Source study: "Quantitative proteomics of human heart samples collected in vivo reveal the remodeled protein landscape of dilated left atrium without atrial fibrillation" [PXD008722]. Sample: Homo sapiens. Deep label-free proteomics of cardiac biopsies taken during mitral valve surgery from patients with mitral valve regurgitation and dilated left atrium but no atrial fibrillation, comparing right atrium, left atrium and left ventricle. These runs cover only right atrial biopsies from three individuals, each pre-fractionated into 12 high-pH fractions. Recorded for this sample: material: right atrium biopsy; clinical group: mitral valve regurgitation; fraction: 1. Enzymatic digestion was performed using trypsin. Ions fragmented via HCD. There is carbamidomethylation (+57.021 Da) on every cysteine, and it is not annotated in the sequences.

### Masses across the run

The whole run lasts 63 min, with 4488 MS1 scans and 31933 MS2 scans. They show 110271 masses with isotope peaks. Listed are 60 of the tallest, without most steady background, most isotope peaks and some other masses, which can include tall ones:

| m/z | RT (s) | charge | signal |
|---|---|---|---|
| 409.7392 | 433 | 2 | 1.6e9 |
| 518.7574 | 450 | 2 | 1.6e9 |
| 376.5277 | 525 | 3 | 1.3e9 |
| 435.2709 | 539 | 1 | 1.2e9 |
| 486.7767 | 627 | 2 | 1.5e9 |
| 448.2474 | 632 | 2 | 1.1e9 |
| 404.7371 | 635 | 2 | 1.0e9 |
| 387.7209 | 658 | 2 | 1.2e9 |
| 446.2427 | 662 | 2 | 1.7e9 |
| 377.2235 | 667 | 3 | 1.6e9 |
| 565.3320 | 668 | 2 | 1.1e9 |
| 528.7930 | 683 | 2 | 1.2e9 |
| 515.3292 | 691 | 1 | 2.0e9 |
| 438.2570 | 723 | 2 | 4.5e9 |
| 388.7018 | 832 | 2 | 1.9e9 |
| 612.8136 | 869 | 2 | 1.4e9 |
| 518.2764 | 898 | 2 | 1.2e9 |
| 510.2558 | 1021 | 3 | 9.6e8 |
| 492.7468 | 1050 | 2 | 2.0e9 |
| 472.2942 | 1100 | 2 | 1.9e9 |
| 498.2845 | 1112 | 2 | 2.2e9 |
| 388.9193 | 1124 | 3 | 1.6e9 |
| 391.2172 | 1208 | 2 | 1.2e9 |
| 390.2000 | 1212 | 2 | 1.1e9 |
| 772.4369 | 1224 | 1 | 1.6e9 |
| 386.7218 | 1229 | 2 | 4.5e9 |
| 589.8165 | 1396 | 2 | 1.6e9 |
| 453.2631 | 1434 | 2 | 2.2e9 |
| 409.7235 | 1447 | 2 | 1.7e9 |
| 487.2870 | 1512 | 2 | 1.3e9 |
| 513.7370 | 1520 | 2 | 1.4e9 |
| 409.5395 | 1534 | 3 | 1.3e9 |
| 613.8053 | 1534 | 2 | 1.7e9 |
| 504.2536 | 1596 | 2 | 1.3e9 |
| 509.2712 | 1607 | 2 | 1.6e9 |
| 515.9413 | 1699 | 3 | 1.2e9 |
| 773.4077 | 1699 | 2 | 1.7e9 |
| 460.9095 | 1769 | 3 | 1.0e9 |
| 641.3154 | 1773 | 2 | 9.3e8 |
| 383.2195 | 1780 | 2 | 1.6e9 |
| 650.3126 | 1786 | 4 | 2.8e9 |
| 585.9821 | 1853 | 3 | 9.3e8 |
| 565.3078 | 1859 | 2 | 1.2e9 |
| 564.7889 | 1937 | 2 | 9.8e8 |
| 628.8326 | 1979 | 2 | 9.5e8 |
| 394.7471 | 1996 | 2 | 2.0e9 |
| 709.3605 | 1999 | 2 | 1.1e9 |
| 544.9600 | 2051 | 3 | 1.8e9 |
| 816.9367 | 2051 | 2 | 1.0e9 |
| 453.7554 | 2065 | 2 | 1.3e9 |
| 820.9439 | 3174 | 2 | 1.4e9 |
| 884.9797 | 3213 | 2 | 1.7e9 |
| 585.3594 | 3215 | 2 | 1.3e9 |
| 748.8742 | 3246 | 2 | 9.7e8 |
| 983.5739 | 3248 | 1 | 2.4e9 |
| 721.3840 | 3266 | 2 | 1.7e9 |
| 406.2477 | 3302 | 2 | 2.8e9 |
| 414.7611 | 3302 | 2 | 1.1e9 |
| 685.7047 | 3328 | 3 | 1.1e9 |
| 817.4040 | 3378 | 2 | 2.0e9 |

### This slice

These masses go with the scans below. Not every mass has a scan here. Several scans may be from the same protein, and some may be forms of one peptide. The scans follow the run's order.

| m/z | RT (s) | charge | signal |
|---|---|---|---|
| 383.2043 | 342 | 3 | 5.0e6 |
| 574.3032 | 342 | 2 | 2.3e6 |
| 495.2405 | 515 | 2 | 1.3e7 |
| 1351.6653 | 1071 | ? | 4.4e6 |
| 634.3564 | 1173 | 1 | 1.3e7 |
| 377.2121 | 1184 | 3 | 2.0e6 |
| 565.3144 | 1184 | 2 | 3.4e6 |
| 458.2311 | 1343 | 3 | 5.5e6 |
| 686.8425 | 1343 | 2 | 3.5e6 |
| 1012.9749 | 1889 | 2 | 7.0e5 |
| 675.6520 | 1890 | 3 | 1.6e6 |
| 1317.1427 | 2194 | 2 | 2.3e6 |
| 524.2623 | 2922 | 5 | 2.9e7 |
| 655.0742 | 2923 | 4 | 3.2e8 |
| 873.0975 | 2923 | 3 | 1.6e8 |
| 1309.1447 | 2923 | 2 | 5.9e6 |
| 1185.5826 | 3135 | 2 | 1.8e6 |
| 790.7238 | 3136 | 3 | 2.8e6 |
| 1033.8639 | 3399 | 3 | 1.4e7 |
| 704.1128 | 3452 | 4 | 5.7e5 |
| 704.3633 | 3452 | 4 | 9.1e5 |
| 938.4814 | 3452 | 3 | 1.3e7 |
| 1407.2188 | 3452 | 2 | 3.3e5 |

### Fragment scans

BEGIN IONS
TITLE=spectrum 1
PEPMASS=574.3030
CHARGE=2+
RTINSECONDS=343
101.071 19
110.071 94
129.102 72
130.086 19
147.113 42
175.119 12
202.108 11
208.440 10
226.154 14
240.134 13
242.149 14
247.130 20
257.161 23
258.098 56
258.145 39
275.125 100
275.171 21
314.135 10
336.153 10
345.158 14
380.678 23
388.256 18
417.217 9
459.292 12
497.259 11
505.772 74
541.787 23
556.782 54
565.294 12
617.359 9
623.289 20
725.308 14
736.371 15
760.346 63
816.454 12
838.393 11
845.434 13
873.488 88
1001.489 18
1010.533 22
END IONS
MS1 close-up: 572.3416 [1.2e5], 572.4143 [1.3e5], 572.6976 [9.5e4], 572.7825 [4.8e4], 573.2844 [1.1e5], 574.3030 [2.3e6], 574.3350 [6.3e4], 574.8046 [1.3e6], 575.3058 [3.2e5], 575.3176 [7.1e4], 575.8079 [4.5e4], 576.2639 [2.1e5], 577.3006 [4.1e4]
Marked peaks:
101.071  immonium Q
110.071  immonium H
129.102  y(1)-H2O
130.086  y(1)-NH3
147.113  y(1)
242.149  int(LQ)
247.130  a(2)
257.161  y(2)-H2O
258.145  y(2)-NH3
275.125  b(2)
275.171  y(2)
314.135  b(3)-H2O
336.153  b(7)-H2O 2+
345.158  b(7) 2+
380.678  b(8) 2+
388.256  y(3)
459.292  y(4)
497.259  y(10)-NH3 2+
505.772  y(10) 2+
565.294  p-H2O 2+
617.359  y(6)
760.346  b(8)
816.454  y(8)
1001.489  b(10)
1010.533  y(10)
Interpretation: HHGAQSAALQK, 99%

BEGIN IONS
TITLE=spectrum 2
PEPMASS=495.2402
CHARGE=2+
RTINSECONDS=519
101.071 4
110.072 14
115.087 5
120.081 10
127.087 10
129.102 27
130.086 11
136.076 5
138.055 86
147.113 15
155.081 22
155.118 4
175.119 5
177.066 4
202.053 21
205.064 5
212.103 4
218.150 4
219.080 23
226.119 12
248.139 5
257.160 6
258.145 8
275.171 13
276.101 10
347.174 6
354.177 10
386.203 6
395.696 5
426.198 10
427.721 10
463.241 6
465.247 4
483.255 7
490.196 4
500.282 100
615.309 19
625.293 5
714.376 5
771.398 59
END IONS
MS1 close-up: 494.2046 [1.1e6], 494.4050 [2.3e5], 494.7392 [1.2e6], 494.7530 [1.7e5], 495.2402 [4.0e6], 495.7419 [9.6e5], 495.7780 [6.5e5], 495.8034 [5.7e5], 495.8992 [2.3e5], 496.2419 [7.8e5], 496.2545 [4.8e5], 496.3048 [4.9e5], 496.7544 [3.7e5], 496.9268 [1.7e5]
Marked peaks:
101.071  immonium Q
129.102  y(1)-H2O
130.086  y(1)-NH3
147.113  y(1)
155.081  b(2)-CH4SO
205.064  int(M(ox)G)
212.103  b(3)-CH4SO
219.080  b(2)
226.119  int(PQ)
257.160  y(2)-H2O
258.145  y(2)-NH3
275.171  y(2)
276.101  b(3)
354.177  int(PQQ)
386.203  y(7) 2+
426.198  b(5)-CH4SO
463.241  p-CH4SO 2+
483.255  y(4)-NH3
490.196  b(5)
500.282  y(4)
615.309  y(5)
714.376  y(6)
771.398  y(7)
Interpretation: AM(ox)GVDPQQK, 99%

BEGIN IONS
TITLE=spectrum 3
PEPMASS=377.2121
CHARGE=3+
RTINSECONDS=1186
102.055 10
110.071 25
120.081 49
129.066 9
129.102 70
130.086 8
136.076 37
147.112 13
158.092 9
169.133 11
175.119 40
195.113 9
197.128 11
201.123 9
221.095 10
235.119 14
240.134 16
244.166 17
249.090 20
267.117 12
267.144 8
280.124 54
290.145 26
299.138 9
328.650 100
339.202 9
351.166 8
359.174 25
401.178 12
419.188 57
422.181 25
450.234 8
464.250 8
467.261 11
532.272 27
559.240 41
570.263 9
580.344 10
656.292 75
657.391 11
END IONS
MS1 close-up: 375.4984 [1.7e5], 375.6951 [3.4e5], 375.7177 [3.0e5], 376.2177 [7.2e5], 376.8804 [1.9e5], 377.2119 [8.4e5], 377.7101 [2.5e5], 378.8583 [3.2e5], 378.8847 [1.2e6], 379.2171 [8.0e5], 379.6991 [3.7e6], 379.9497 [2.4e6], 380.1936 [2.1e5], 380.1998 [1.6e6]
Marked peaks:
102.055  a(1)
158.092  y(1)-NH3
175.119  y(1)
240.134  b(2)-H2O
290.145  y(2)
339.202  b(3)-H2O
401.178  y(3)-H2O
419.188  y(3)
467.261  b(4)-H2O
532.272  y(4)
580.344  b(5)-H2O
Interpretation: EKVQLIEDR, 99%

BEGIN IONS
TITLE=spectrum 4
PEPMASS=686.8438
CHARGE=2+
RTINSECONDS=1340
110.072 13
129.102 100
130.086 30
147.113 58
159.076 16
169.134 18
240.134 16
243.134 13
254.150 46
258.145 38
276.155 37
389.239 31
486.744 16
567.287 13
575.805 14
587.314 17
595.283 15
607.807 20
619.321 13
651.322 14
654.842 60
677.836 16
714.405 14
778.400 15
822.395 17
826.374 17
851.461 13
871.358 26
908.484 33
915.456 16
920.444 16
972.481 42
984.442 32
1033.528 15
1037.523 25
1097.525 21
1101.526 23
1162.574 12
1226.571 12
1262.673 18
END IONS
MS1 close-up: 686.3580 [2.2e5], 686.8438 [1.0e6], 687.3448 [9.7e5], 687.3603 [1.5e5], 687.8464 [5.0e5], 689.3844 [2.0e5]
Marked peaks:
110.072  immonium H
129.102  y(1)-H2O
130.086  y(1)-NH3
147.113  y(1)
159.076  b(2)
243.134  int(LE)
254.150  b(3)-H2O
258.145  y(2)-H2O
276.155  y(2)
389.239  y(3)
486.744  y(8) 2+
567.287  a(6)
575.805  y(10)-CH4SO 2+
595.283  b(6)
607.807  y(10) 2+
619.321  y(11)-CH4SO 2+
651.322  y(11) 2+
654.842  p-CH4SO 2+
677.836  p-H2O 2+
714.405  y(6)-CH4SO
778.400  y(6)
851.461  y(7)-CH4SO
871.358  b(8)
908.484  y(8)-CH4SO
915.456  y(7)
920.444  b(9)-CH4SO
972.481  y(8)
984.442  b(9)
1033.528  b(10)-CH4SO
1037.523  y(9)-CH4SO
1097.525  b(10)
1101.526  y(9)
1162.574  b(11)-CH4SO
1226.571  b(11)
Interpretation: ASLEGHM(ox)EILEK, 99%

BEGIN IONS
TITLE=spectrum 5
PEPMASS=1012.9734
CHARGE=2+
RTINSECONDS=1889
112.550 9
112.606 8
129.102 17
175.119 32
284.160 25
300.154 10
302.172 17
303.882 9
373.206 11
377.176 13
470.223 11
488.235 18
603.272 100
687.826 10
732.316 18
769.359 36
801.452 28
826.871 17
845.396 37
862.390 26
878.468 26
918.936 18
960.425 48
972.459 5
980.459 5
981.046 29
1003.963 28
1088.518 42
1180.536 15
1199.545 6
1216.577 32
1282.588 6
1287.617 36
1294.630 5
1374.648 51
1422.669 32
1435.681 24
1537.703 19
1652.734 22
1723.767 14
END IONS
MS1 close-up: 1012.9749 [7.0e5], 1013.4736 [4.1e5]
Marked peaks:
175.119  y(1)
284.160  b(3)-H2O
300.154  int(LAD)
302.172  b(3)
373.206  b(4)
377.176  y(3)
470.223  b(5)-H2O
488.235  b(5)
603.272  y(5)
687.826  y(12) 2+
732.316  y(6)
769.359  y(13) 2+
826.871  y(14) 2+
845.396  y(7)
862.390  y(15) 2+
918.936  y(16) 2+
960.425  y(8)
1003.963  p-H2O 2+
1088.518  y(9)
1180.536  b(11)
1199.545  y(10)-NH3
1216.577  y(10)
1287.617  y(11)
1374.648  y(12)
1422.669  b(13)
1537.703  y(13)
1652.734  y(14)
1723.767  y(15)
Interpretation: STLADYSAQKDLEPESDR, 99%

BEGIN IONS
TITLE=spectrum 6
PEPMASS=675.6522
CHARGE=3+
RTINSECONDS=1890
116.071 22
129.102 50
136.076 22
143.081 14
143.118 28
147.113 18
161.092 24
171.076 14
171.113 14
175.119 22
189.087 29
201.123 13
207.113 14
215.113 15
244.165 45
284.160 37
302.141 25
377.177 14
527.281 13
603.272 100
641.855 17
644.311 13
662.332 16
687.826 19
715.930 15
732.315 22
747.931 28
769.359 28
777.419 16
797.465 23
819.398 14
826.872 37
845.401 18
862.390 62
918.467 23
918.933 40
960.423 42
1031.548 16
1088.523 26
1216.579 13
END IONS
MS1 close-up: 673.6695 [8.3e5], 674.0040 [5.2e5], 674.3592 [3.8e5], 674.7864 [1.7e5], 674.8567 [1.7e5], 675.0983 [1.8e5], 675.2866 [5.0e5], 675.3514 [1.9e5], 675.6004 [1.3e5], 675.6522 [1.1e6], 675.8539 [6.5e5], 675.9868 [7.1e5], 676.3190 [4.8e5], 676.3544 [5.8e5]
Same neutral mass as scan 5, in a different charge state and at about the same time. Recurring here: that scan's y(8), y(9), y(10), y(12) 2+, y(13) 2+, y(14) 2+, y(15) 2+ and y(16) 2+.
Marked peaks:
136.076  immonium Y
161.092  a(2)
171.076  b(2)-H2O
175.119  y(1)
189.087  b(2)
284.160  b(3)-H2O
302.141  y(5) 2+
377.177  y(3)
603.272  y(5)
644.311  y(11) 2+
687.826  y(12) 2+
732.315  y(6)
769.359  y(13) 2+
826.872  y(14) 2+
845.401  y(7)
862.390  y(15) 2+
918.933  y(16) 2+
960.423  y(8)
1088.523  y(9)
1216.579  y(10)
Interpretation: STLADYSAQKDLEPESDR, 99%

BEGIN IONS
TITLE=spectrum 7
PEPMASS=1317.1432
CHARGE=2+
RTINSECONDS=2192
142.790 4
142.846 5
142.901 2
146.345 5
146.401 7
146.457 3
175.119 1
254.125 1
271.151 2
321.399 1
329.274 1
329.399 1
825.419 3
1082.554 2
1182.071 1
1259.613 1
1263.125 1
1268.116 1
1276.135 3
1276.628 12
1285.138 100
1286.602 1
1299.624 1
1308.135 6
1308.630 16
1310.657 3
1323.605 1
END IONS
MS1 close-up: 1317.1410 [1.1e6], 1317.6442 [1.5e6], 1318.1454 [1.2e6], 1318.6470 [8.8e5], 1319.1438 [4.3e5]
Marked peaks:
175.119  y(1)
254.125  b(2)-NH3
271.151  b(2)
825.419  b(8)
1082.554  b(10)
1182.071  y(22) 2+
1259.613  y(12)-CH4SO
1285.138  p-CH4SO 2+
1308.135  p-H2O 2+
1308.630  p-NH3 2+
1310.657  b(12)
1323.605  y(12)
Interpretation: NRPGSALEKEVESM(ox)GAHLNAYSTR, 60%

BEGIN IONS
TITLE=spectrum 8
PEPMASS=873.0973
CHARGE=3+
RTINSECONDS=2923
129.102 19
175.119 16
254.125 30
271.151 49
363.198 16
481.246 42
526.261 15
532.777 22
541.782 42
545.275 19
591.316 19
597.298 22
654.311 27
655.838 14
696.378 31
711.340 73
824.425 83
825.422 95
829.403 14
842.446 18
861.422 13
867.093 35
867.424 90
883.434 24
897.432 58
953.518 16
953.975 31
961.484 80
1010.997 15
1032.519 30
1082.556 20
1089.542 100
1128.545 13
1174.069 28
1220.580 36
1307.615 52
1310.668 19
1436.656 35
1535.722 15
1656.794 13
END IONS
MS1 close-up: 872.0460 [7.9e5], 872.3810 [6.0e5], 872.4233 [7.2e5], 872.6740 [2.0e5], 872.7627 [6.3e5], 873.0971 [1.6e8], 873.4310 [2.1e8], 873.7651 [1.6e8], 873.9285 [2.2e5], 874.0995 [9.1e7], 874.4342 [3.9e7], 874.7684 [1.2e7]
Marked peaks:
175.119  y(1)
254.125  b(2)-NH3
271.151  b(2)
363.198  y(3)
481.246  y(8) 2+
526.261  y(4)
532.777  b(10)-H2O 2+
541.782  b(10) 2+
545.275  y(10) 2+
591.316  b(11) 2+
597.298  y(5)
654.311  y(12) 2+
655.838  b(12) 2+
696.378  b(7)
711.340  y(6)
824.425  y(7)
825.422  b(8)
867.093  p-H2O 3+
867.424  p-NH3 3+
897.432  b(17) 2+
953.518  b(9)
953.975  b(18) 2+
961.484  y(8)
1010.997  b(19) 2+
1032.519  y(9)
1082.556  b(10)
1089.542  y(10)
1174.069  y(22) 2+
1220.580  y(11)
1307.615  y(12)
1310.668  b(12)
1436.656  y(13)
1535.722  y(14)
1656.794  b(16)
Interpretation: NRPGSALEKEVESMGAHLNAYSTR, 99%

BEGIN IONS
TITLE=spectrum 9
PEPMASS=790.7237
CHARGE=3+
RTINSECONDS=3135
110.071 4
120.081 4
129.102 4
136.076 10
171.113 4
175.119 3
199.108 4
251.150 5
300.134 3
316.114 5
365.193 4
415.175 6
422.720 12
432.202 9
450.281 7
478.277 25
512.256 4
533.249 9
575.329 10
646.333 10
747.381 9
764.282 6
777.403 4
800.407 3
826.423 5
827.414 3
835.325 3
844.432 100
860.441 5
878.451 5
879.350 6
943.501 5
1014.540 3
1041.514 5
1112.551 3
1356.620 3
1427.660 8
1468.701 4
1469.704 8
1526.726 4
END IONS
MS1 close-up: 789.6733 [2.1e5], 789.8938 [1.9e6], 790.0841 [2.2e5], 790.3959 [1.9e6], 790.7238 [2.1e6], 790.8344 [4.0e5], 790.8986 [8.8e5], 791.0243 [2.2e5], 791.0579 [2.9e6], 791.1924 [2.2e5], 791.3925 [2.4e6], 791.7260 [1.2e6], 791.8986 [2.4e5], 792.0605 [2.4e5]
Marked peaks:
110.071  immonium H
136.076  immonium Y
171.113  int(LG)
175.119  y(1)
199.108  int(PT)
251.150  b(2)
300.134  int(PW(ox))
316.114  int(AED)
365.193  b(4)
415.175  y(3)-NH3
422.720  y(7) 2+
432.202  y(3)
450.281  a(5)
478.277  b(5)
512.256  b(9)-H2O 2+
533.249  y(4)
575.329  b(6)
646.333  y(5)
747.381  y(6)
777.403  b(7)
826.423  y(7)-H2O
827.414  y(7)-NH3
844.432  y(7)
860.441  b(8)-H2O
878.451  b(8)
943.501  y(8)
1014.540  y(9)
1041.514  b(9)
1112.551  b(10)
1356.620  b(12)
1427.660  b(13)
1526.726  b(14)
Interpretation: HLGGIPW(ox)TYAEDAVPTLTPCR, 90%

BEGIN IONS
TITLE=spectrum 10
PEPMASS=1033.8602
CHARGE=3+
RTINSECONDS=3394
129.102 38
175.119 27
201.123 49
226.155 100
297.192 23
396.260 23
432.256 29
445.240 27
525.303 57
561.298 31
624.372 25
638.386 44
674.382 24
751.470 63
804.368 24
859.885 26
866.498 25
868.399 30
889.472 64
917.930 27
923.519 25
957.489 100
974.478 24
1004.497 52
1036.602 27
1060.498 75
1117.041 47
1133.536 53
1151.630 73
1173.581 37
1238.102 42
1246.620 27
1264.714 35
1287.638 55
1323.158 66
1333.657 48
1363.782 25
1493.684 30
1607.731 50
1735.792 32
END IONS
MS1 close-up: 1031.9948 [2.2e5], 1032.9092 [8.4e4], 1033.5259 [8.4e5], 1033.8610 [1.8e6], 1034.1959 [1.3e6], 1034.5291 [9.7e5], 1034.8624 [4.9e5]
Marked peaks:
175.119  y(1)
201.123  a(2)
226.155  int(PK)
297.192  int(PKA)
396.260  int(PKAV)
432.256  y(3)
445.240  y(7) 2+
525.303  b(5)
561.298  y(4)
624.372  b(6)
638.386  int(PKAVEL)
674.382  y(5)
804.368  y(13) 2+
859.885  y(14)-NH3 2+
866.498  b(8)
868.399  y(14) 2+
889.472  y(7)
917.930  y(15) 2+
957.489  y(25) 3+
974.478  y(16) 2+
1004.497  y(8)
1036.602  b(10)
1060.498  y(18) 2+
1117.041  y(19) 2+
1133.536  y(9)
1151.630  b(11)
1173.581  y(20) 2+
1238.102  y(21) 2+
1246.620  y(10)
1264.714  b(12)
1287.638  y(22) 2+
1323.158  y(23) 2+
1333.657  y(11)
1363.782  b(13)
1493.684  y(12)
1607.731  y(13)
1735.792  y(14)
Interpretation: DLPKAVELLGDIVQNCSLEDSQIEKER selected as M+1, 99%

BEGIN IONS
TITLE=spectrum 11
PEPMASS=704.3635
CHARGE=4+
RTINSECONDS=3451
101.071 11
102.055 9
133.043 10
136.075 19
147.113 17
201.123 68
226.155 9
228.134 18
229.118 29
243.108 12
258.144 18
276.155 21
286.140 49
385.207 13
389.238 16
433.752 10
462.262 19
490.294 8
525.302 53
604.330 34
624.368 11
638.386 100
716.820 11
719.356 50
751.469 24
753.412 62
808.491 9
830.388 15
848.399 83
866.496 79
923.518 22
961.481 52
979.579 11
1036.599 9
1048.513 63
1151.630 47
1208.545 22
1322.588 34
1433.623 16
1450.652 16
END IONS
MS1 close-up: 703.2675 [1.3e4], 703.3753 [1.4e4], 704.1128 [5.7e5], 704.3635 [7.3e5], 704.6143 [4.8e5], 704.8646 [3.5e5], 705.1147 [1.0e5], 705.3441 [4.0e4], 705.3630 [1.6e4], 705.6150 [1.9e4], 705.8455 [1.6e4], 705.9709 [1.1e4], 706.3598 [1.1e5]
Marked peaks:
101.071  immonium Q
102.055  immonium E
133.043  immonium C(cam)
147.113  y(1)
201.123  a(2)
226.155  int(PK)
228.134  int(VQ)
229.118  b(2)
243.108  int(QN)
258.144  y(2)-H2O
276.155  y(2)
286.140  int(LGD)
385.207  int(GDIV)
389.238  y(3)
433.752  b(8) 2+
490.294  b(9) 2+
525.302  b(5)
604.330  y(5)
624.368  b(6)
638.386  int(PKAVEL)
716.820  y(12)-H2O 2+
719.356  y(6)
753.412  b(7)
830.388  y(7)-H2O
848.399  y(7)
866.496  b(8)
961.481  y(8)
979.579  b(9)
1036.599  b(10)
1048.513  y(9)
1151.630  b(11)
1208.545  y(10)
1322.588  y(11)
1433.623  y(12)-NH3
1450.652  y(12)
Interpretation: DLPKAVELLGDIVQNCSLEDSQIEK selected as M+1, 99%

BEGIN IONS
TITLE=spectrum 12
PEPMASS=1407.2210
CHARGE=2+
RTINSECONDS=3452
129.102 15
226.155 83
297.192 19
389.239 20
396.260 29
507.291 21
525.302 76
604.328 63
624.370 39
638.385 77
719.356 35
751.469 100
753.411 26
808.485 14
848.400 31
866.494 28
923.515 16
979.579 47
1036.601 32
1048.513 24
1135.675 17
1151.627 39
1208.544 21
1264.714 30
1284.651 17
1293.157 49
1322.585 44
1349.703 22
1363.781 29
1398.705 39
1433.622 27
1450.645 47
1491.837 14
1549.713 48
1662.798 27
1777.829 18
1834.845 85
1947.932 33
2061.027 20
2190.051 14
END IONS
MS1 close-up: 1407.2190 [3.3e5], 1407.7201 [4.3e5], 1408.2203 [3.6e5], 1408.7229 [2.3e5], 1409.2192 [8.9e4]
Marked peaks:
129.102  y(1)-H2O
226.155  int(PK)
297.192  int(PKA)
389.239  y(3)
396.260  int(PKAV)
507.291  b(5)-H2O
525.302  b(5)
604.328  y(5)
624.370  b(6)
638.385  int(PKAVEL)
719.356  y(6)
753.411  b(7)
848.400  y(7)
866.494  b(8)
979.579  b(9)
1036.601  b(10)
1048.513  y(9)
1151.627  b(11)
1208.544  y(10)
1264.714  b(12)
1284.651  y(23)-NH3 2+
1293.157  y(23) 2+
1322.585  y(11)
1349.703  y(24) 2+
1363.781  b(13)
1398.705  p-NH3 2+
1433.622  y(12)-NH3
1450.645  y(12)
1491.837  b(14)
1549.713  y(13)
1662.798  y(14)
1777.829  y(15)
1834.845  y(16)
1947.932  y(17)
2061.027  y(18)
2190.051  y(19)
Interpretation: DLPKAVELLGDIVQNCSLEDSQIEK, 99%

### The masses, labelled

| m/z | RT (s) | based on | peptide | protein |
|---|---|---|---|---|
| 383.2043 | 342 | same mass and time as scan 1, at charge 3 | HHGAQSAALQK | ANKRD2 |
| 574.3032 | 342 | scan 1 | HHGAQSAALQK | ANKRD2 |
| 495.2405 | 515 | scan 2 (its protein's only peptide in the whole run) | AM(ox)GVDPQQK | MYOZ1 (rests on one peptide) |
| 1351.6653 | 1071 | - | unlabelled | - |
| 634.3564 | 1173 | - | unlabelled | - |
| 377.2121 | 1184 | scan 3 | EKVQLIEDR | SPTB |
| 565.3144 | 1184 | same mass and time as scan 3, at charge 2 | EKVQLIEDR | SPTB |
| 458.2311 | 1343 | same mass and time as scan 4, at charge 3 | ASLEGHM(ox)EILEK | ANKRD2 |
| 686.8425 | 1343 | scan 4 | ASLEGHM(ox)EILEK | ANKRD2 |
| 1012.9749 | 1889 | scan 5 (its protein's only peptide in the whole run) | STLADYSAQKDLEPESDR | ACIN1 (rests on one peptide) |
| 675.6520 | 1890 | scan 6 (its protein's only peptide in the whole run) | STLADYSAQKDLEPESDR | ACIN1 (rests on one peptide) |
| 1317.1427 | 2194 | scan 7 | NRPGSALEKEVESM(ox)GAHLNAYSTR (uncertain) | UQCRC1, if the peptide is right |
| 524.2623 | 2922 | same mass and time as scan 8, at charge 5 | NRPGSALEKEVESMGAHLNAYSTR | UQCRC1 |
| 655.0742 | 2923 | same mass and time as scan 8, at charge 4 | NRPGSALEKEVESMGAHLNAYSTR | UQCRC1 |
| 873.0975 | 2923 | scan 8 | NRPGSALEKEVESMGAHLNAYSTR | UQCRC1 |
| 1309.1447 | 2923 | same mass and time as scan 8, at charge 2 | NRPGSALEKEVESMGAHLNAYSTR | UQCRC1 |
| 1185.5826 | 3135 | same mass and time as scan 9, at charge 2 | HLGGIPW(ox)TYAEDAVPTLTPCR | UQCRC1 |
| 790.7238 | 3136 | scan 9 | HLGGIPW(ox)TYAEDAVPTLTPCR | UQCRC1 |
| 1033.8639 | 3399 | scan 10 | DLPKAVELLGDIVQNCSLEDSQIEKER selected as M+1 | UQCRC1 |
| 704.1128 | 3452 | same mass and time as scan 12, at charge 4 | DLPKAVELLGDIVQNCSLEDSQIEK | UQCRC1 |
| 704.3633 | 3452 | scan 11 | DLPKAVELLGDIVQNCSLEDSQIEK selected as M+1 | UQCRC1 |
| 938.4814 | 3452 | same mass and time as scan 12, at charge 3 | DLPKAVELLGDIVQNCSLEDSQIEK | UQCRC1 |
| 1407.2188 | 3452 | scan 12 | DLPKAVELLGDIVQNCSLEDSQIEK | UQCRC1 |

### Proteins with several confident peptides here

- Scans 1 and 4: 2 peptides of Ankyrin repeat domain-containing protein 2 (ANKRD2, Q9GZV1). These scans cover residues 78-88 and 188-199 of its 360 residues.
- Scans 8, 9, 10, 11 and 12: 4 peptides of Cytochrome b-c1 complex subunit 1, mitochondrial (UQCRC1, P31930). These scans cover residues 103-126, 139-165 and 249-269 of its 480 residues. Scan 7 may belong here too.